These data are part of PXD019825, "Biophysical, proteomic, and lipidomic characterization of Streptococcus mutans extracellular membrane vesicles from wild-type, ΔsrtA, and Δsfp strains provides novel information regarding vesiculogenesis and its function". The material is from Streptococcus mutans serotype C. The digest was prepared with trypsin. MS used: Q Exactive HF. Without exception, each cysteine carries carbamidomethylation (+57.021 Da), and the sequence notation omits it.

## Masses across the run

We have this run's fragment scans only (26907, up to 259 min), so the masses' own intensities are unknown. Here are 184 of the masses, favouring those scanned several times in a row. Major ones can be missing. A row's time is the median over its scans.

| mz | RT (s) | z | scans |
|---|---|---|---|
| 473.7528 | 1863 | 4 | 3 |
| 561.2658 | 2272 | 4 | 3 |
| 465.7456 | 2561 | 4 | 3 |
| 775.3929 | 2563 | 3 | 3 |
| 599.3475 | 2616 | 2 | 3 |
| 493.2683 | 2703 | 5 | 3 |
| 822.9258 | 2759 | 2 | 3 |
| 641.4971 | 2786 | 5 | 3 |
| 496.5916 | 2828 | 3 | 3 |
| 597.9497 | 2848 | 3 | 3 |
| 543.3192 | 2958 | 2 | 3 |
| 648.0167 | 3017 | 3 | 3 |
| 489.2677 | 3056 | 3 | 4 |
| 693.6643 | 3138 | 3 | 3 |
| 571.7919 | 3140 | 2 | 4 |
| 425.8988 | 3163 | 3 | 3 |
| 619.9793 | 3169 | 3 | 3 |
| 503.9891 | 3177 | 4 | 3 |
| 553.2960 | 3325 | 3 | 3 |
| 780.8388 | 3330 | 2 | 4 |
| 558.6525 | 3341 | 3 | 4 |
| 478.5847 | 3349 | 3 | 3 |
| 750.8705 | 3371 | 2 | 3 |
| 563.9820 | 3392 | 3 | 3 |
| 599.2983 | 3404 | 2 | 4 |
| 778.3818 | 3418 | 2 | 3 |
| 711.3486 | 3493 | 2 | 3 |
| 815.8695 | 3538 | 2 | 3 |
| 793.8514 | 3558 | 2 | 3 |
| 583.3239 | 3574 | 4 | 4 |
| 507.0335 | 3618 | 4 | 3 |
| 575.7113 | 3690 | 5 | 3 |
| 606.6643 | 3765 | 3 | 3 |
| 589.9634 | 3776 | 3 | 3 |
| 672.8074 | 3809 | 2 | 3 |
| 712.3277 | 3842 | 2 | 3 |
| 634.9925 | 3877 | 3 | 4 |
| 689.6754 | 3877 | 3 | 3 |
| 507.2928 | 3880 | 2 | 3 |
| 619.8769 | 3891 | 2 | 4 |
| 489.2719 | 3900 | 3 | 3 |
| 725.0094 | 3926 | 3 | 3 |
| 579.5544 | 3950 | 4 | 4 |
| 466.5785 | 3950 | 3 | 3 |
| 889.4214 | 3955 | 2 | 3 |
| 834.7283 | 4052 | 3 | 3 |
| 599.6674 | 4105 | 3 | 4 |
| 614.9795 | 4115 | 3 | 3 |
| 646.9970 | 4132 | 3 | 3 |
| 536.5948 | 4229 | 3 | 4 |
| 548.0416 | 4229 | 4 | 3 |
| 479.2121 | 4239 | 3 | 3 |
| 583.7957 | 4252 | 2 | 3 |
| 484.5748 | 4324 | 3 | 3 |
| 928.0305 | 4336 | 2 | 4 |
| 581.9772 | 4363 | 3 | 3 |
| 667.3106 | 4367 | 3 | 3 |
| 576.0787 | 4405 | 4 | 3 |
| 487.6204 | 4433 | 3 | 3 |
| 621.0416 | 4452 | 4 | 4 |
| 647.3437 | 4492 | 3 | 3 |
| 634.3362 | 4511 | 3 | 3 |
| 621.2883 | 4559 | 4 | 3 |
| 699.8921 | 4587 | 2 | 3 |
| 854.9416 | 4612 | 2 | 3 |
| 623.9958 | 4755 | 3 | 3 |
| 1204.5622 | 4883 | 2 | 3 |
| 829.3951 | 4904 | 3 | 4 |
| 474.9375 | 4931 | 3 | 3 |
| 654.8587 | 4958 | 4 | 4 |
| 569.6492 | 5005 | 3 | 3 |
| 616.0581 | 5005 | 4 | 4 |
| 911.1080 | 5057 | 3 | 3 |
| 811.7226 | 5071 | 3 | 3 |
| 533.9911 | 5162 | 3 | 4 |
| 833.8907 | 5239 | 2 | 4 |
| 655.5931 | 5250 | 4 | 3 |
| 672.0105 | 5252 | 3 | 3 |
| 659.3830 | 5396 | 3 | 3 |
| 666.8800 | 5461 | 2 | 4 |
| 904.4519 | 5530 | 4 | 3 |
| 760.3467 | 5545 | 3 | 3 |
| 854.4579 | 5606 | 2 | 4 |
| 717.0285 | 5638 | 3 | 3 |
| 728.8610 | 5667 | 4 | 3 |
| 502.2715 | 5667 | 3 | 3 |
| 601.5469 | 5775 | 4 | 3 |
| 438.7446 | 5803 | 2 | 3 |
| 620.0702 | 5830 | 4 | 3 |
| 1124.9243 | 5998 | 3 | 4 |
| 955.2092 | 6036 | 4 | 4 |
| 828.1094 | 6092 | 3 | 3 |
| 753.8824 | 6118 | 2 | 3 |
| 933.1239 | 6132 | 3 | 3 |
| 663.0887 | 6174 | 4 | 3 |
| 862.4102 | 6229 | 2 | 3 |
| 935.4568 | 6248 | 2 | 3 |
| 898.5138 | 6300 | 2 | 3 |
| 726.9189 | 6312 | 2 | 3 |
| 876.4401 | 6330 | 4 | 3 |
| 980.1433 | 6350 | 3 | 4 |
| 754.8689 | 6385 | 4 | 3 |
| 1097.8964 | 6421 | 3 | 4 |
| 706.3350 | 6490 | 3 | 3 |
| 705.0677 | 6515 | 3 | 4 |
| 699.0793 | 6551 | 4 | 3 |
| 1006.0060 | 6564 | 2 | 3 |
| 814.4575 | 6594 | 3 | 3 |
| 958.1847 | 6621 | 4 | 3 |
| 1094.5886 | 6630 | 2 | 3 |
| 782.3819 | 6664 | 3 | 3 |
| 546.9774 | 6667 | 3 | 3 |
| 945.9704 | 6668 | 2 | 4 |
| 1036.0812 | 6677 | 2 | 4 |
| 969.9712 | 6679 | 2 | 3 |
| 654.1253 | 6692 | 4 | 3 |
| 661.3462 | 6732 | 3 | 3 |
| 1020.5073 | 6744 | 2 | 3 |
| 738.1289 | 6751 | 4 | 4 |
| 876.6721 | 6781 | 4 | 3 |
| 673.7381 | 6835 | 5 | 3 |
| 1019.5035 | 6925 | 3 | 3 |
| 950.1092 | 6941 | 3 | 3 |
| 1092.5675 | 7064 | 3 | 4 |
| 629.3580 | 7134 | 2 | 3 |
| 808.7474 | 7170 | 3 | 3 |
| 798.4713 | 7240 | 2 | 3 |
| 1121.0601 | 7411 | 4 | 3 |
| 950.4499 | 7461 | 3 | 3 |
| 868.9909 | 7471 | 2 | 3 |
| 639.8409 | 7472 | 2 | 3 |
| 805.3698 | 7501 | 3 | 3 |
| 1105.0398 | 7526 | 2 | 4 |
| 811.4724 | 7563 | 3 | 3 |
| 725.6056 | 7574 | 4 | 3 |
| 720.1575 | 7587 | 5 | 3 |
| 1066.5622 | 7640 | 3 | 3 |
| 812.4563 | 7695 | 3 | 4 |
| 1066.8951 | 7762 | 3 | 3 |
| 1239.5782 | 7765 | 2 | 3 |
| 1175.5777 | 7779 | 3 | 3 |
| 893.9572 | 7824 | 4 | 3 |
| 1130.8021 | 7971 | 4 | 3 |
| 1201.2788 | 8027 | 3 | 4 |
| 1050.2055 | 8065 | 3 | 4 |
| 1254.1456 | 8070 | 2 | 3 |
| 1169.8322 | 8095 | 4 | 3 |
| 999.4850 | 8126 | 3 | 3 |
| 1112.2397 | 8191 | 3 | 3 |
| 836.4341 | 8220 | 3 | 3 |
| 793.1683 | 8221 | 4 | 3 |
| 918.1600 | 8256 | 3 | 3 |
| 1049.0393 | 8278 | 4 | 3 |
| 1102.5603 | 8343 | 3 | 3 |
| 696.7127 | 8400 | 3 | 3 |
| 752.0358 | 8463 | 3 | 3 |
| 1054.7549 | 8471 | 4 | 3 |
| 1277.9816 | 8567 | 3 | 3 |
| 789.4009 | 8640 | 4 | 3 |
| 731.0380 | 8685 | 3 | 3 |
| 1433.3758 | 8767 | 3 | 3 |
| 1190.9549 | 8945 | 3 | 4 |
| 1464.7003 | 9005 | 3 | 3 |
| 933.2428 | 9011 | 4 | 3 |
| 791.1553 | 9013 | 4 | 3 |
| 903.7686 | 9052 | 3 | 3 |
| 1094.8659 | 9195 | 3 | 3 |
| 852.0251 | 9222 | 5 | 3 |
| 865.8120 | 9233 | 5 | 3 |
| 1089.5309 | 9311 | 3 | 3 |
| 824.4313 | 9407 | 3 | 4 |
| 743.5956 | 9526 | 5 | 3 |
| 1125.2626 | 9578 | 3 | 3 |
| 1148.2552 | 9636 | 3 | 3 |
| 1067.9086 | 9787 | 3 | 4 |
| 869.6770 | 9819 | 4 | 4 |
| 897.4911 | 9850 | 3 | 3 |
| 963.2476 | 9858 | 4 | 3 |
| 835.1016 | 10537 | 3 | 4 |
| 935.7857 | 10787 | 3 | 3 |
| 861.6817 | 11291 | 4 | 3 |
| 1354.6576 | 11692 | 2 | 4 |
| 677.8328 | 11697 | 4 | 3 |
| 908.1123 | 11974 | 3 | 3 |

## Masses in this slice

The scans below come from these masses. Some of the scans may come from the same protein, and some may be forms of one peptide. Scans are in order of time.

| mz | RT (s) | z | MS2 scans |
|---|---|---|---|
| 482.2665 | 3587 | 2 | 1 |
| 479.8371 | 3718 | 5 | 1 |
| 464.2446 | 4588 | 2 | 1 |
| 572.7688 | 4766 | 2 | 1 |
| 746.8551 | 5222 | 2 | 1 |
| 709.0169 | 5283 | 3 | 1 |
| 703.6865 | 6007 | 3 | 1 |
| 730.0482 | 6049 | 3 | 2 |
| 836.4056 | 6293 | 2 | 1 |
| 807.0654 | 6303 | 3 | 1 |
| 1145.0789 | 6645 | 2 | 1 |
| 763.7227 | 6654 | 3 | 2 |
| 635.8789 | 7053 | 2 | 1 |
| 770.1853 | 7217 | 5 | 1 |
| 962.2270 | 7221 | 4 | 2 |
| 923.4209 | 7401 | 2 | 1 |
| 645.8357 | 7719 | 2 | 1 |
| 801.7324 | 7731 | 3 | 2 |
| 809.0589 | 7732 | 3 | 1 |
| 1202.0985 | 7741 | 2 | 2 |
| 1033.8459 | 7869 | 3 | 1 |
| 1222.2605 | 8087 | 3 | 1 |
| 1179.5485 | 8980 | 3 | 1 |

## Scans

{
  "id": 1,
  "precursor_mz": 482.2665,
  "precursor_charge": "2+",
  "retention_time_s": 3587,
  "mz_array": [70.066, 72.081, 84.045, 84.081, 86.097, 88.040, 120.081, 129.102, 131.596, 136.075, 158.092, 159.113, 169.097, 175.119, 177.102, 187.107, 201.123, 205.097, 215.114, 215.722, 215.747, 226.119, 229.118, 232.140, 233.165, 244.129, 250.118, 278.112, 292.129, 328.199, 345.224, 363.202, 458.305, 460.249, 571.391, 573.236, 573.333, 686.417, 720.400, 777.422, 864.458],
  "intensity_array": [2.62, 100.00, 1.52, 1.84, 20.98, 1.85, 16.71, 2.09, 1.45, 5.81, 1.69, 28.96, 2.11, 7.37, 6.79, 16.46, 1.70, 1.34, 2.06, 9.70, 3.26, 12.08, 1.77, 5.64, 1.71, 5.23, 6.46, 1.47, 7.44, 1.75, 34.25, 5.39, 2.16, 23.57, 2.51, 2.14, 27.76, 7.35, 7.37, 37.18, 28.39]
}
Peptide candidates:
#1 VSGFIDLGR (prob. 99%)
Explained peaks: 72.081 (immonium V), 86.097 (immonium L/I), 88.040 (immonium D), 120.081 (immonium F), 158.092 (y1-17), 159.113 (a2), 169.097 (b2-18), 175.119 (y1), 177.102 (int GF-28), 187.107 (b2), 201.123 (int ID-28), 205.097 (int GF), 215.114 (y2-17), 226.119 (b3-18), 229.118 (int ID), 232.140 (y2), 244.129 (b3), 292.129 (int SGF), 328.199 (y3-17), 345.224 (y3), 460.249 (y4), 573.333 (y5), 720.400 (y6), 777.422 (y7), 864.458 (y8)

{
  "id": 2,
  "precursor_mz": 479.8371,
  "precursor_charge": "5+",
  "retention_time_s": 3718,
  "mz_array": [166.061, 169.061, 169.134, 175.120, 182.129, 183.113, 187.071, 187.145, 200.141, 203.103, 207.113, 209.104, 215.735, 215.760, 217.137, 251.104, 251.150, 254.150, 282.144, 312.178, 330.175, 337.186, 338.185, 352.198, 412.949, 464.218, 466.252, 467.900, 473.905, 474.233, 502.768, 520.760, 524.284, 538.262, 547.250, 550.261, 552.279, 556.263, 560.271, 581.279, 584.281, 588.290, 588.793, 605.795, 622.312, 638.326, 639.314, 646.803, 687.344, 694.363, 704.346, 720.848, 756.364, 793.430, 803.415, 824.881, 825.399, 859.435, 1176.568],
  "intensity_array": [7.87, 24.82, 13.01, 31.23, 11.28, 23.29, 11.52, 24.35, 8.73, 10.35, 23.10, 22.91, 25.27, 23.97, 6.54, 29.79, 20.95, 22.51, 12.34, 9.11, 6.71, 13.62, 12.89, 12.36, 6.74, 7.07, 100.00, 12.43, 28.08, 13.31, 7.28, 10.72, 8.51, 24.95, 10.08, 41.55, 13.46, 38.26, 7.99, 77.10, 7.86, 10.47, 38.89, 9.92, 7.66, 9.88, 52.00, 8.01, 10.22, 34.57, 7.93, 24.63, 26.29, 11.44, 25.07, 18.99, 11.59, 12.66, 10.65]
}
Peptide candidates: no confident match

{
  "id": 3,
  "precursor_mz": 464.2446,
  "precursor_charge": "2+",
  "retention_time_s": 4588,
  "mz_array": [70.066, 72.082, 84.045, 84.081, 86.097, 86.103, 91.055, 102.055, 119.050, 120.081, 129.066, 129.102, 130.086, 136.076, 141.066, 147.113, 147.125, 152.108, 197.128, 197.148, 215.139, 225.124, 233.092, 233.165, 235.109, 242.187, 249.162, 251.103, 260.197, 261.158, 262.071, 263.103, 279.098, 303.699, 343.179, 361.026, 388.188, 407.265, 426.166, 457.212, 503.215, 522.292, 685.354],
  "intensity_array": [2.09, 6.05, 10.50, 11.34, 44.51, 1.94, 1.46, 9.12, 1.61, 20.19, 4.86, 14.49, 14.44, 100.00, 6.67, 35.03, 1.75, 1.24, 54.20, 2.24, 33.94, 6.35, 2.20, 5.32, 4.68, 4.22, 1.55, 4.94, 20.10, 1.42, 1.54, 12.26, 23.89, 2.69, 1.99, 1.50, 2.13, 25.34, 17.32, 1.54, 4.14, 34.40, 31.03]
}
Peptide candidates:
#1 ELYDFLK (prob. 99%)
Explained peaks: 84.045 (immonium E-18), 84.081 (immonium K-17), 86.097 (immonium L/I), 102.055 (a1), 120.081 (immonium F), 129.102 (y1-18), 130.086 (y1-17), 136.076 (immonium Y), 147.113 (y1), 215.139 (a2), 225.124 (b2-18), 233.165 (int FL-28), 235.109 (int DF-28), 242.187 (y2-18), 251.103 (int YD-28), 260.197 (y2), 261.158 (int FL), 263.103 (int DF), 279.098 (int YD), 343.179 (y5^2+), 388.188 (b3-18), 407.265 (y3), 426.166 (int YDF), 503.215 (b4-18), 522.292 (y4), 685.354 (y5)

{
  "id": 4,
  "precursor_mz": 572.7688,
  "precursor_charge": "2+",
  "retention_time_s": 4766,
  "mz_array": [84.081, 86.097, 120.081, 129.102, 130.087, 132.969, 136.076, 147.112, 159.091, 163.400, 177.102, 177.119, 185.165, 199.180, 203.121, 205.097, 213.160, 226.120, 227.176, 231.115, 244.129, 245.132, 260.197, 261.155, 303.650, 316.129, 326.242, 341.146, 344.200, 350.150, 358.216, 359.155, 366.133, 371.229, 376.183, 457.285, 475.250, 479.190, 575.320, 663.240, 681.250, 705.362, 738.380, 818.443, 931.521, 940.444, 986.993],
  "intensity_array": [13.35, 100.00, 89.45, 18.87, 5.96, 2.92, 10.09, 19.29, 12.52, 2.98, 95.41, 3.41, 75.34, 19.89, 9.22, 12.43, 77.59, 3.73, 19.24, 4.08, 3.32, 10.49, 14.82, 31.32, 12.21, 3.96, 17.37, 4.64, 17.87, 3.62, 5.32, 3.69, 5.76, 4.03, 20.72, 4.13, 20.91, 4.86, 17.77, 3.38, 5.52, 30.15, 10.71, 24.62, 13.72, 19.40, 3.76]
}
Peptide candidates:
#1 GFSDYWEIK (prob. 99%)
Explained peaks: 84.081 (immonium K-17), 86.097 (immonium L/I), 120.081 (immonium F), 129.102 (y1-18), 130.087 (y1-17), 136.076 (immonium Y), 147.112 (y1), 159.091 (immonium W), 177.102 (a2), 205.097 (b2), 260.197 (y2), 316.129 (int WE), 350.150 (int YW), 366.133 (int SDY), 371.229 (y3-18), 479.190 (int YWE), 575.320 (y4), 738.380 (y5), 940.444 (y7)
Probably co-isolated: VLILMVVDNK/2 at m/z 572.34, with 213.160 (b2), 261.155 (y2), 326.242 (b3), 376.183 (y3), 475.250 (y4), 705.362 (y6), 818.443 (y7)

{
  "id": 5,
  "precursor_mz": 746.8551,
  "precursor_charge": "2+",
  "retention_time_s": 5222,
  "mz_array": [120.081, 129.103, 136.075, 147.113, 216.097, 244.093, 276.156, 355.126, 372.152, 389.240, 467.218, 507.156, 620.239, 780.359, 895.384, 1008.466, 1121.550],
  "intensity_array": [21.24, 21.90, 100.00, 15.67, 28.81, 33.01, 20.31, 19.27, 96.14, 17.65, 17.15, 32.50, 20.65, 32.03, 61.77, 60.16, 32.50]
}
Peptide candidates:
#1 NEQLIDMMELEK (prob. 99%)
Explained peaks: 129.103 (y1-18), 147.113 (y1), 216.097 (a2), 244.093 (b2), 276.156 (y2), 355.126 (b3-17), 372.152 (b3), 389.240 (y3), 467.218 (b4-18), 507.156 (int DMME), 780.359 (y6), 895.384 (y7), 1008.466 (y8), 1121.550 (y9)

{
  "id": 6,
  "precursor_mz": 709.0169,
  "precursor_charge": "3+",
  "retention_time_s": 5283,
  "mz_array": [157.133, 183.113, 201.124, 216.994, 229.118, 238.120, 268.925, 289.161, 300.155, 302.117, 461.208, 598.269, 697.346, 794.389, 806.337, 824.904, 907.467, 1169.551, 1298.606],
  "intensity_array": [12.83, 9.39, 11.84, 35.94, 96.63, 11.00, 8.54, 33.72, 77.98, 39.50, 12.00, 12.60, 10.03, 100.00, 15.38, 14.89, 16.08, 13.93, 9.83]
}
Peptide candidates:
#1 IDAIPGM(+15.99)IEFDIPVHGDNR (prob. 98%)
Explained peaks: 201.124 (a2), 229.118 (b2), 289.161 (y2), 300.155 (b3), 302.117 (int PGM(+15.99)), 461.208 (y4), 598.269 (y5), 697.346 (y6), 794.389 (y7), 907.467 (y8), 1298.606 (y11)

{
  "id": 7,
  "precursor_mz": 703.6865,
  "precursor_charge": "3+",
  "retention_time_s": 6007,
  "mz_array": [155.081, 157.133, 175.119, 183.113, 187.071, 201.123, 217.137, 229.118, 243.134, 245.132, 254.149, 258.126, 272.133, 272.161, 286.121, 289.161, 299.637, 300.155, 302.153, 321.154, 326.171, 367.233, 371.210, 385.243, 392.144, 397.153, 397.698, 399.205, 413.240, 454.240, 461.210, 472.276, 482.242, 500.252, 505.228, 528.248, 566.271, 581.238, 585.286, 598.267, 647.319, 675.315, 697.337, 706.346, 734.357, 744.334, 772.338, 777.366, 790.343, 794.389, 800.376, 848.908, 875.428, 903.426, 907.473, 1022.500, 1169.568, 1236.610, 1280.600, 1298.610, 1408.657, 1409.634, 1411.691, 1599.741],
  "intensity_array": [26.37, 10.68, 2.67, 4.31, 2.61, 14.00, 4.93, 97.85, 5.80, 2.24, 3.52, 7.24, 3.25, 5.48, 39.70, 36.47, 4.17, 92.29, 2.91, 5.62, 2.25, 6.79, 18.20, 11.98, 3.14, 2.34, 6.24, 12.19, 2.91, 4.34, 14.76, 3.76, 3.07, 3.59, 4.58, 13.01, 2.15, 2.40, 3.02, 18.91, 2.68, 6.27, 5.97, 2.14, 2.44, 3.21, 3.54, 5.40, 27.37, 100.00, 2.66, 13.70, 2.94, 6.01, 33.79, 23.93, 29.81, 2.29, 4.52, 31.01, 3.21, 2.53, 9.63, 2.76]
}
Relative to scan 6, the neutral mass is about 15.99 Da lighter. Shared peaks include that scan's b3, y2, y4, y5, y6, y7, y8 and y11.
Peptide candidates:
#1 IDAIPGMIEFDIPVHGDNR (prob. 99%)
Explained peaks: 155.081 (int PG), 175.119 (y1), 187.071 (int DA), 201.123 (a2), 217.137 (int MI-28), 229.118 (b2), 243.134 (int IE), 245.132 (int MI), 272.133 (y2-17), 272.161 (a3), 286.121 (int PGM), 289.161 (y2), 299.637 (y5^2+), 300.155 (b3), 302.153 (int GMI), 326.171 (int DIP), 385.243 (a4), 392.144 (int EFD), 397.698 (y7^2+), 399.205 (int IPGM), 413.240 (b4), 454.240 (y8^2+), 461.210 (y4), 505.228 (int IEFD), 528.248 (int PGMIE), 581.238 (y5-17), 585.286 (y10^2+), 598.267 (y5), 675.315 (int PGMIEF), 697.337 (y6), 706.346 (y12^2+), 777.366 (y7-17), 794.389 (y7), 800.376 (y14^2+), 848.908 (y15^2+), 907.473 (y8), 1022.500 (y9), 1169.568 (y10), 1280.600 (y11-18), 1298.610 (y11), 1411.691 (y12), 1599.741 (y14)

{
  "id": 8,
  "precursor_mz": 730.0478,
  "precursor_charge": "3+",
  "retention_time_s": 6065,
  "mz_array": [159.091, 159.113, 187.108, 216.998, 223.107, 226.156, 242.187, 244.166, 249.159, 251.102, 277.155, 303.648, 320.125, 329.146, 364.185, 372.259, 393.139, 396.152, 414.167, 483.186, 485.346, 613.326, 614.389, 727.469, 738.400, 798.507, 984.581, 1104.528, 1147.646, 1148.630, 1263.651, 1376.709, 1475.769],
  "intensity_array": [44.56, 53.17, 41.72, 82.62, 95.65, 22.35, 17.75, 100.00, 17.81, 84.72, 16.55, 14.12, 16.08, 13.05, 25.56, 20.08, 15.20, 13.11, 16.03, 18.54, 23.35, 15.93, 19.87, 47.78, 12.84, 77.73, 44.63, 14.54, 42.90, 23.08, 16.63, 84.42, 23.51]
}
Peptide candidates:
#1 VSYSYLVNDYWALELKPK (prob. 99%)
Explained peaks: 159.091 (immonium W), 159.113 (a2), 187.108 (b2), 223.107 (int SY-28), 226.156 (y2-18), 242.187 (int LK), 244.166 (y2), 249.159 (int YL-28), 251.102 (int SY), 277.155 (int YL), 329.146 (int VND), 364.185 (int SYL), 372.259 (y3), 393.139 (int NDY), 396.152 (int YSY-18), 414.167 (int YSY), 485.346 (y4), 614.389 (y5), 727.469 (y6), 738.400 (y12^2+), 798.507 (y7), 984.581 (y8), 1147.646 (y9), 1376.709 (y11), 1475.769 (y12)

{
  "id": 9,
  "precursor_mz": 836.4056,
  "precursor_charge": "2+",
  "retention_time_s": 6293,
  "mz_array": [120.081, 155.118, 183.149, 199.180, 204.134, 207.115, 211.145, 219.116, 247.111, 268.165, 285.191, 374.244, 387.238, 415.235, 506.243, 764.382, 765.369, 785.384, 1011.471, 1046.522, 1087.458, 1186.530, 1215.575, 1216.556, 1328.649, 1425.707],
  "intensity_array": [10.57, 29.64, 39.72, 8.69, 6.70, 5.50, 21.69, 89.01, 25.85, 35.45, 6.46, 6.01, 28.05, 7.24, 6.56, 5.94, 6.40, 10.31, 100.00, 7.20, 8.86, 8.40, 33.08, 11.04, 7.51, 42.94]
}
Peptide candidates:
#1 M(+15.99)VPLGFPESFFAEGK (prob. 90%)
Explained peaks: 120.081 (immonium F), 183.149 (int PL-28), 204.134 (y2), 211.145 (int PL), 219.116 (a2), 247.111 (b2), 268.165 (int PLG), 415.235 (int PLGF), 506.243 (y9^2+), 785.384 (y7), 1011.471 (y9), 1215.575 (y11), 1328.649 (y12), 1425.707 (y13)

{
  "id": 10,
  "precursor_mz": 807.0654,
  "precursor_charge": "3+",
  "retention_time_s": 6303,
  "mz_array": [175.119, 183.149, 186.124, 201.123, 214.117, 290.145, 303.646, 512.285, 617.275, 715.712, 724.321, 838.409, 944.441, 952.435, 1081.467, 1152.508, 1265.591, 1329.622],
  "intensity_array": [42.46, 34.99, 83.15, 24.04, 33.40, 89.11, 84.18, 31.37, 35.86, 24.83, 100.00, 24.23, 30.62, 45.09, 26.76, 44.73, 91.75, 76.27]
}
Peptide candidates:
#1 AVQNVLGDM(+15.99)PIIAEDLGYVDDR (prob. 90%)
Explained peaks: 175.119 (y1), 186.124 (int NV-28), 214.117 (int NV), 290.145 (y2), 512.285 (b5), 724.321 (y6), 944.441 (b9), 952.435 (y8), 1081.467 (y9), 1152.508 (y10), 1265.591 (y11)

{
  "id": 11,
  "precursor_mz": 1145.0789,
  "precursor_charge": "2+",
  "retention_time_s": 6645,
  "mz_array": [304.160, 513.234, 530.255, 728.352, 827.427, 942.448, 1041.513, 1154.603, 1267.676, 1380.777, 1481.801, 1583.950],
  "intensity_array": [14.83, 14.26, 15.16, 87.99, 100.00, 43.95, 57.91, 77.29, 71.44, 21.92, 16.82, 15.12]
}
Peptide candidates:
#1 VSVEDDYTLIIVDVPTPEER (prob. 99%)
Explained peaks: 304.160 (y2), 513.234 (y4-17), 530.255 (b5), 728.352 (y6), 827.427 (y7), 942.448 (y8), 1041.513 (y9), 1154.603 (y10), 1267.676 (y11), 1380.777 (y12), 1481.801 (y13)

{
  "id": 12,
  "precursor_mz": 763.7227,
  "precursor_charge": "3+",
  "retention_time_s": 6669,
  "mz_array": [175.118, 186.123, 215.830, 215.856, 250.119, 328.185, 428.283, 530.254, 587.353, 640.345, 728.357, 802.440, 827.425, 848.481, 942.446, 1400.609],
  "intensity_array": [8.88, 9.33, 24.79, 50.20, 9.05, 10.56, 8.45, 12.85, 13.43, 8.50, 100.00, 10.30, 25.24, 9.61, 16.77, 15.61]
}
Same neutral mass as scan 11, in a different charge state and at about the same time. Shared peaks include that scan's y6, y7 and y8.
Peptide candidates:
#1 VSVEDDYTLIIVDVPTPEER (prob. 90%)
Explained peaks: 175.118 (y1), 328.185 (int IVD), 728.357 (y6), 827.425 (y7), 942.446 (y8)

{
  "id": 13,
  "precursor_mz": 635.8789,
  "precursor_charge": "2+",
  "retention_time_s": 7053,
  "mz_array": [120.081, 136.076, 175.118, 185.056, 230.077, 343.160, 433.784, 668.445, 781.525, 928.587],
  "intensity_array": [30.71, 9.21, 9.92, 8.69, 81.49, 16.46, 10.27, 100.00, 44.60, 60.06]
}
Peptide candidates:
#1 DNIFLPLVLAR (prob. 99%)
Explained peaks: 120.081 (immonium F), 175.118 (y1), 230.077 (b2), 343.160 (b3), 668.445 (y6), 781.525 (y7), 928.587 (y8)

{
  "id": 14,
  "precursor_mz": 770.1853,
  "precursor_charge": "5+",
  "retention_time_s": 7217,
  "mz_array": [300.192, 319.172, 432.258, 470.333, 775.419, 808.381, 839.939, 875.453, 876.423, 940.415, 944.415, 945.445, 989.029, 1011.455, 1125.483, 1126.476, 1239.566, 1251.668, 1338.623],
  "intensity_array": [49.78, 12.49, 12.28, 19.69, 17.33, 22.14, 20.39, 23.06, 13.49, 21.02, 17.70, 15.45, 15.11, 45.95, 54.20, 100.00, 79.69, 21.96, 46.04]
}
Peptide candidates:
#1 YAFVNYADPTLGIEWENLAEAQVSEADKNHPLLK isolated at M+1 (prob. 55%)
Explained peaks: 470.333 (y4), 775.419 (y14^2+), 839.939 (y15^2+), 875.453 (y16^2+), 944.415 (b8), 989.029 (y18^2+), 1125.483 (b10-17), 1251.668 (y11)

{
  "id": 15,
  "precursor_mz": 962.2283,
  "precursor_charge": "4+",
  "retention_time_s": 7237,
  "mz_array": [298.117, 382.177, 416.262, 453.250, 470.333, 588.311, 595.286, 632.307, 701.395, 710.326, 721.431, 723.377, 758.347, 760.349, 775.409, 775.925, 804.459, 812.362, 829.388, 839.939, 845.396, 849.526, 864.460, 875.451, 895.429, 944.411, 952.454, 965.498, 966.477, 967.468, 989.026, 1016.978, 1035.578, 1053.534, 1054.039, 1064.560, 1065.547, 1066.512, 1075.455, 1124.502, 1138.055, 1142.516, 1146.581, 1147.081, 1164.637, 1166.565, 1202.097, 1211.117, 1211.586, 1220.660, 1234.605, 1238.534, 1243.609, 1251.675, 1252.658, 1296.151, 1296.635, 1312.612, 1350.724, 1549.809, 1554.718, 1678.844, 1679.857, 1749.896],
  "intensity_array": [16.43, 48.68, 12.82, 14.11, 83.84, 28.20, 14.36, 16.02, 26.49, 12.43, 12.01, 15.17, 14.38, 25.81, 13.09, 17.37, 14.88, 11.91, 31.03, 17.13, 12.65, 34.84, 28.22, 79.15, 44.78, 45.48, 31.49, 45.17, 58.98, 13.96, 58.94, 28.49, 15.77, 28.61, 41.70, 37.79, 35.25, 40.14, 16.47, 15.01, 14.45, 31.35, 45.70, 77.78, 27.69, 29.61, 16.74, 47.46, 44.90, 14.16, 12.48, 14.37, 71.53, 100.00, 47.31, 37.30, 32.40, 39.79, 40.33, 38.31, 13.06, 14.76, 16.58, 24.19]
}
Peptide candidates:
#1 YAFVNYADPTLGIEWENLAEAQVSEADKNHPLLK (prob. 99%)
Explained peaks: 382.177 (b3), 470.333 (y4), 595.286 (b5), 721.431 (y6), 758.347 (b6), 775.409 (y14^2+), 812.362 (b7-17), 829.388 (b7), 839.939 (y15^2+), 849.526 (y7), 875.451 (y16^2+), 944.411 (b8), 989.026 (y18^2+), 1035.578 (y9), 1053.534 (y19^2+), 1054.039 (y19^2+ isotope), 1124.502 (b10-18), 1138.055 (y20-17^2+), 1142.516 (b10), 1146.581 (y20^2+), 1147.081 (y20^2+ isotope), 1164.637 (y10), 1202.097 (y21-18^2+), 1211.117 (y21^2+), 1251.675 (y11), 1296.151 (y23^2+), 1312.612 (b12), 1350.724 (y12), 1549.809 (y14), 1554.718 (b14), 1678.844 (y15), 1679.857 (y15 isotope), 1749.896 (y16)

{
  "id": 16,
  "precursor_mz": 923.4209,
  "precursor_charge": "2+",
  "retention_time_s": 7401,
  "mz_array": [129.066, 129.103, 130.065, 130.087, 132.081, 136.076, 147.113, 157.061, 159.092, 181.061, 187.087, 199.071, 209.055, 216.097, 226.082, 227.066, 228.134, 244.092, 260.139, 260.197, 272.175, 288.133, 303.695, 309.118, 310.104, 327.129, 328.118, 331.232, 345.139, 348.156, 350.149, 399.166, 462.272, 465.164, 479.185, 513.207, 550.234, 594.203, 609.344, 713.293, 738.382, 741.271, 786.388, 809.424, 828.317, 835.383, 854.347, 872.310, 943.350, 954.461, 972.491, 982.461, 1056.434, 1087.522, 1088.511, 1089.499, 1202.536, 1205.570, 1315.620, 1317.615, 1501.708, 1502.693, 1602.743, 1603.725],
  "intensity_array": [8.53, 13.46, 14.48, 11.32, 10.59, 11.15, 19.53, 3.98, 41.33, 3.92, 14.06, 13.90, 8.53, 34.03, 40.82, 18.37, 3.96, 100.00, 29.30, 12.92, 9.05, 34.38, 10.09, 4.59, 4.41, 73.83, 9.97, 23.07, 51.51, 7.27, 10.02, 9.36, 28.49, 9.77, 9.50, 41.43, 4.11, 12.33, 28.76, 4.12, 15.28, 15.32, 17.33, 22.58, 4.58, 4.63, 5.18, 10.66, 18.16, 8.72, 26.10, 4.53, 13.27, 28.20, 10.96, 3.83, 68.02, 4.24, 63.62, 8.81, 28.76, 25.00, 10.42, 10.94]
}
Peptide candidates:
#1 NETWLDDYAEFMAIK (prob. 99%)
Explained peaks: 129.103 (y1-18), 130.087 (y1-17), 136.076 (immonium Y), 147.113 (y1), 159.092 (immonium W), 216.097 (a2), 226.082 (b2-18), 227.066 (b2-17), 244.092 (b2), 260.139 (int TW-28), 260.197 (y2), 288.133 (int TW), 327.129 (b3-18), 328.118 (b3-17), 331.232 (y3), 345.139 (b3), 348.156 (int AEF), 462.272 (y4), 465.164 (int DDYA), 513.207 (b4-18), 609.344 (y5), 738.382 (y6), 809.424 (y7), 954.461 (y8-18), 972.491 (y8), 1087.522 (y9), 1202.536 (y10), 1315.620 (y11), 1501.708 (y12), 1602.743 (y13)

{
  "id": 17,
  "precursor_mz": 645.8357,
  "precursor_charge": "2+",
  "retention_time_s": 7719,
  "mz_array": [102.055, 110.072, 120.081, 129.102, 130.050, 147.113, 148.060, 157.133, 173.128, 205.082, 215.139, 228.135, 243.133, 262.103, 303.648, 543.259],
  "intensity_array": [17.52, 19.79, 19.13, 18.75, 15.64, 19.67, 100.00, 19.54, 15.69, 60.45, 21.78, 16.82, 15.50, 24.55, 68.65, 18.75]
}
Peptide candidates:
#1 EISLSMAALLGGE (prob. 90%)
Explained peaks: 102.055 (a1), 130.050 (y1-18), 148.060 (y1), 205.082 (y2), 215.139 (a2), 228.135 (int LGG), 243.133 (b2), 262.103 (y3)

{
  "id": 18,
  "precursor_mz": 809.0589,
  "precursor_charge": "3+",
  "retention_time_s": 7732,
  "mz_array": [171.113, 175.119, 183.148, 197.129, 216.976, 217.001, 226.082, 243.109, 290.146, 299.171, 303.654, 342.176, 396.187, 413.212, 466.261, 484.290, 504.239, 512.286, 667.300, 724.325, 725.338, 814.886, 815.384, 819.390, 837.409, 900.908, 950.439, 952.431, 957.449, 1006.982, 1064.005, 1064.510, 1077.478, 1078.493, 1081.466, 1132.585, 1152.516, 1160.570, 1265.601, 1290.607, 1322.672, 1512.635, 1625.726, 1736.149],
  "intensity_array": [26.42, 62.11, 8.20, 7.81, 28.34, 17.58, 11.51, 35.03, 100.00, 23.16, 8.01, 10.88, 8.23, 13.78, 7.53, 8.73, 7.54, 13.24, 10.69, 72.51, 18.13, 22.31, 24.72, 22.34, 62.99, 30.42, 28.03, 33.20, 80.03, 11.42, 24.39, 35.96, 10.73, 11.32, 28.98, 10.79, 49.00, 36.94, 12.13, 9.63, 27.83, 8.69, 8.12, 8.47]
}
Relative to scan 10, this peptide measures about 5.98 Da heavier. Recurring here: scan 10's b5, y1, y2, y6, y8, y10 and y11. Moved by the same mass: that scan's b9 to 950.439.
Peptide candidates:
#1 AVQNVLGDMPIIAEDLGYVDDR and a sodium ion in place of a proton (+21.982 Da), position not fixed by the fragments (prob. 90%)
Explained peaks: 171.113 (b2), 175.119 (y1), 243.109 (int QN), 290.146 (y2), 299.171 (b3), 342.176 (int VQN), 396.187 (b4-17), 413.212 (b4), 484.290 (a5), 504.239 (y4), 512.286 (b5), 667.300 (y5), 724.325 (y6), 819.390 (b8), 837.409 (y7), 900.908 (y16^2+), 950.439 (b9), 952.431 (y8), 957.449 (y17^2+), 1006.982 (y18^2+), 1064.005 (y19^2+), 1064.510 (y19^2+ isotope), 1132.585 (a11), 1152.516 (y10), 1160.570 (b11), 1265.601 (y11)

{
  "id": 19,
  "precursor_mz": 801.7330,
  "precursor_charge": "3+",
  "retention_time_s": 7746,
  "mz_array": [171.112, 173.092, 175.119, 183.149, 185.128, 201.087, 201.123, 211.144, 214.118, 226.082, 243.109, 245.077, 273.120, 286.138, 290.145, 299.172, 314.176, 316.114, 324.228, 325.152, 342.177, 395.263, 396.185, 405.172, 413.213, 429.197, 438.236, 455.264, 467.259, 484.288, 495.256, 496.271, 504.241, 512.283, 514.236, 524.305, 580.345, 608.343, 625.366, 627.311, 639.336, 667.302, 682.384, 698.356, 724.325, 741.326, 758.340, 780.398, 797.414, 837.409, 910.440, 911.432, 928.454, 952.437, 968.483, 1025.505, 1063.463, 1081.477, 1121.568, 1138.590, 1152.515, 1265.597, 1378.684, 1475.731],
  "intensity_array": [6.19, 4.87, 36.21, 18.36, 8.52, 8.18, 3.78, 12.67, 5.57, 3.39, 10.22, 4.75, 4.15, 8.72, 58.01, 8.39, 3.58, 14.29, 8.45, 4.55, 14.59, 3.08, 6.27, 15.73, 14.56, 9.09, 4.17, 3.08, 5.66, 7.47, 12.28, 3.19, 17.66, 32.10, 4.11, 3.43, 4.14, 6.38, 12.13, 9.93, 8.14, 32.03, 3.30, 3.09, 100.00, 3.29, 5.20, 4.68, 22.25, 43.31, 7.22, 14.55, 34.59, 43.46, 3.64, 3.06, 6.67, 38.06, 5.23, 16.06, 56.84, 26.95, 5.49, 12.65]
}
Against scan 10, this peptide measures about 16.00 Da lighter. Recurring here: that scan's b5, y1, y2, y6, y8, y9, y10 and y11. Moved by the same mass: scan 10's b9 to 928.454.
Peptide candidates:
#1 AVQNVLGDMPIIAEDLGYVDDR (prob. 99%)
Explained peaks: 171.112 (b2), 173.092 (int AE-28), 175.119 (y1), 183.149 (int PI-28), 185.128 (int IA), 201.087 (int AE), 211.144 (int PI), 214.118 (int NV), 243.109 (int QN), 245.077 (int ED), 273.120 (y2-17), 286.138 (int LGD), 290.145 (y2), 299.172 (b3), 316.114 (int AED), 324.228 (int PII), 325.152 (y5-18^2+), 342.177 (int VQN), 395.263 (int PIIA), 396.185 (b4-17), 405.172 (y3), 413.213 (b4), 429.197 (int IAED), 455.264 (int MPII), 484.288 (a5), 495.256 (b5-17), 504.241 (y4), 512.283 (b5), 524.305 (int PIIAE), 608.343 (b6-17), 625.366 (b6), 639.336 (int PIIAED), 667.302 (y5), 682.384 (b7), 724.325 (y6), 797.414 (b8), 837.409 (y7), 910.440 (b9-18), 911.432 (b9-17), 928.454 (b9), 952.437 (y8), 1025.505 (b10), 1063.463 (y9-18), 1081.477 (y9), 1121.568 (b11-17), 1138.590 (b11), 1152.515 (y10), 1265.597 (y11), 1378.684 (y12), 1475.731 (y13)

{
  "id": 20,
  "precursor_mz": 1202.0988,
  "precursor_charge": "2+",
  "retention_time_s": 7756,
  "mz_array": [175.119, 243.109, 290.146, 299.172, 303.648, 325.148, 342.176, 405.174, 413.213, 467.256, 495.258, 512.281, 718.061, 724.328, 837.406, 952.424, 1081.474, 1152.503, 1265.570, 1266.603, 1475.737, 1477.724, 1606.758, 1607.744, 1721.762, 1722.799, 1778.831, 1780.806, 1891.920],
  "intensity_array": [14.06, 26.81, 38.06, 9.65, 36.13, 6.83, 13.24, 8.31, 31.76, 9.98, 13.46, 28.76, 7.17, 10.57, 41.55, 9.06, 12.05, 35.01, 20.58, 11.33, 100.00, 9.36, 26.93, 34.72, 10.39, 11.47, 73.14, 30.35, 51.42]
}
The same neutral mass as scan 19, at another charge and at about the same time. The peaks in common include that scan's y2, y3, y6, y7, y8, y9, y10 and y13.
Peptide candidates:
#1 AVQNVLGDMPIIAEDLGYVDDR (prob. 99%)
Explained peaks: 175.119 (y1), 243.109 (int QN), 290.146 (y2), 299.172 (b3), 342.176 (int VQN), 405.174 (y3), 413.213 (b4), 495.258 (b5-17), 512.281 (b5), 724.328 (y6), 837.406 (y7), 952.424 (y8), 1081.474 (y9), 1152.503 (y10), 1475.737 (y13), 1606.758 (y14), 1778.831 (y16), 1891.920 (y17)

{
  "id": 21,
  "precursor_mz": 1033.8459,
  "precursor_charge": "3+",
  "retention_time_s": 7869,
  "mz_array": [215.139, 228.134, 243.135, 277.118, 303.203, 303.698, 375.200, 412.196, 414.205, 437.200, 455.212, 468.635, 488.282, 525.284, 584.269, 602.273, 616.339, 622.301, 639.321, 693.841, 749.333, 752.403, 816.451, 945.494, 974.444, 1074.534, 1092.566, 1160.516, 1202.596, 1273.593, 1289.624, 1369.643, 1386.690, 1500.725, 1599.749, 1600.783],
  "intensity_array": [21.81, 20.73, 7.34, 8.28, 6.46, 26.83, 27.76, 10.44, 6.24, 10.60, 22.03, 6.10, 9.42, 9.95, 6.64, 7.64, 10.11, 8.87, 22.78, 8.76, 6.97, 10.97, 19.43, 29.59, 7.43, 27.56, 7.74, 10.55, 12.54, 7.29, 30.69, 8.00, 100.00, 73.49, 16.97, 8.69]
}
Peptide candidates:
#1 EIETFEPGAWINLVNPSQEESLQIAER (prob. 99%)
Explained peaks: 215.139 (a2), 228.134 (int IN), 243.135 (b2), 277.118 (int FE), 375.200 (y3), 412.196 (int PGAW), 455.212 (b4-18), 488.282 (y4), 602.273 (b5-18), 616.339 (y5), 639.321 (int PGAWIN), 693.841 (y12^2+), 749.333 (b6), 816.451 (y7), 945.494 (y8), 974.444 (b9), 1074.534 (y9), 1160.516 (b10), 1202.596 (y10), 1273.593 (b11), 1289.624 (y11), 1369.643 (b12-18), 1386.690 (y12), 1500.725 (b13)

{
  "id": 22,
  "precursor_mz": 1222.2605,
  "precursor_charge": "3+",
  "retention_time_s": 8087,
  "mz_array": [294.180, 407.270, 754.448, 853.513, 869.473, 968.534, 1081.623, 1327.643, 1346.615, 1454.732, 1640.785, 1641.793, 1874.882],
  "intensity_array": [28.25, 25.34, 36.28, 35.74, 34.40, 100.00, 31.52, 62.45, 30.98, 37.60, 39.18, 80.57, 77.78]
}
Peptide candidates:
#1 KLQEAGLLDEDDYNSVSFGEDEEIVDYALLFK (prob. 90%)
Explained peaks: 294.180 (y2), 407.270 (y3), 754.448 (y6), 853.513 (b8), 869.473 (y7), 968.534 (b9), 1081.623 (y9), 1327.643 (b12), 1454.732 (y12), 1640.785 (y14), 1874.882 (y16)

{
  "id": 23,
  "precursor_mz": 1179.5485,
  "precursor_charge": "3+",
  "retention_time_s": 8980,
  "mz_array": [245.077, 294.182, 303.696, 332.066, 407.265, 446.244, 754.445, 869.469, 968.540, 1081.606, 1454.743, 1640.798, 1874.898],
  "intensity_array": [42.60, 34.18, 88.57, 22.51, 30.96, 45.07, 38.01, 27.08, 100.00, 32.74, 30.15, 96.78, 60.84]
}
Relative to scan 22, this peptide measures about 128.14 Da lighter. Shared peaks include that scan's y2, y3, y6, y7, y12, y14 and y16.
Peptide candidates:
#1 LQEAGLLDEDDYNSVSFGEDEEIVDYALLFK (prob. 90%)
Explained peaks: 245.077 (int DE), 294.182 (y2), 407.265 (y3), 754.445 (y6), 869.469 (y7), 968.540 (y8), 1454.743 (y12), 1640.798 (y14), 1874.898 (y16)

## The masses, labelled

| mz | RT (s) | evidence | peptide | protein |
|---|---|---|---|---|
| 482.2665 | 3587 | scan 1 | VSGFIDLGR | aphA3 |
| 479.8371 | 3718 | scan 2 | unknown | - |
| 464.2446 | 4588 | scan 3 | ELYDFLK | aphA3 |
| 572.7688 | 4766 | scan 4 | GFSDYWEIK | malQ |
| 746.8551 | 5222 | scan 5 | NEQLIDMMELEK | Magnesium transporter CorA family protein (A0AAX1K2B5) |
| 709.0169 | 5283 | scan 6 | IDAIPGM(+15.99)IEFDIPVHGDNR | rmlC |
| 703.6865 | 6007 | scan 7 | IDAIPGMIEFDIPVHGDNR | rmlC |
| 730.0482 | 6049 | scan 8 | VSYSYLVNDYWALELKPK | rmlC |
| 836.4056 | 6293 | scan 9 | M(+15.99)VPLGFPESFFAEGK | rmlC |
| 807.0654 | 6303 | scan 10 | AVQNVLGDM(+15.99)PIIAEDLGYVDDR | malQ |
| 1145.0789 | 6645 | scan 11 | VSVEDDYTLIIVDVPTPEER | Magnesium transporter CorA family protein (A0AAX1K2B5) |
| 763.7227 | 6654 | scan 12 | VSVEDDYTLIIVDVPTPEER | Magnesium transporter CorA family protein (A0AAX1K2B5) |
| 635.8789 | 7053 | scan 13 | DNIFLPLVLAR | ABC transporter ATP-binding protein (A0AAX1K442) |
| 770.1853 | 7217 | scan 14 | YAFVNYADPTLGIEWENLAEAQVSEADKNHPLLK isolated at M+1 (uncertain) | rmlC, if the peptide is right |
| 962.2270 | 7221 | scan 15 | YAFVNYADPTLGIEWENLAEAQVSEADKNHPLLK | rmlC |
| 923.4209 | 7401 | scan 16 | NETWLDDYAEFMAIK | malQ |
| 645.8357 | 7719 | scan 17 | EISLSMAALLGGE | ABC transporter ATP-binding protein (A0AAX1K442) |
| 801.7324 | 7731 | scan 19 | AVQNVLGDMPIIAEDLGYVDDR | malQ |
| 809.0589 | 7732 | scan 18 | AVQNVLGDMPIIAEDLGYVDDR with a sodium ion in place of a proton (+21.982 Da) (unlocalised) | malQ |
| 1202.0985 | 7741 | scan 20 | AVQNVLGDMPIIAEDLGYVDDR | malQ |
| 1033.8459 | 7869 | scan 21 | EIETFEPGAWINLVNPSQEESLQIAER | Magnesium transporter CorA family protein (A0AAX1K2B5) |
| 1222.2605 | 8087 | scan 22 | KLQEAGLLDEDDYNSVSFGEDEEIVDYALLFK | malQ |
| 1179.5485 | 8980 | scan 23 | LQEAGLLDEDDYNSVSFGEDEEIVDYALLFK | malQ |

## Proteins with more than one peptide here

- Scans 1 and 3: 2 peptides of Aminoglycoside O-phosphotransferase APH(3')-IIIa (aphA3, A0A7T1TW32). These scans cover residues 170-176 and 203-211 of its 264 residues.
- Scans 4, 10, 16, 18, 19, 20, 22 and 23: 5 peptides of 4-alpha-glucanotransferase (malQ, Q8DT30). These scans cover residues 75-106, 136-150, 300-308 and 330-351 of its 509 residues.
- Scans 5, 11, 12 and 21: 3 peptides of Magnesium transporter CorA family protein (IGS65_009190, A0AAX1K2B5). These scans cover residues 14-40, 60-79 and 165-176 of its 314 residues.
- Scans 6, 7, 8, 9 and 15: 4 peptides of dTDP-4-keto-L-rhamnose reductase (rmlC, P95779). These scans cover residues 16-34, 46-60 and 137-188 of its 198 residues. Scan 14 may belong here too.
- Scans 13 and 17: 2 peptides of ABC transporter ATP-binding protein (IGS65_003200, A0AAX1K442). These scans cover residues 105-115 and 238-250 of its 250 residues.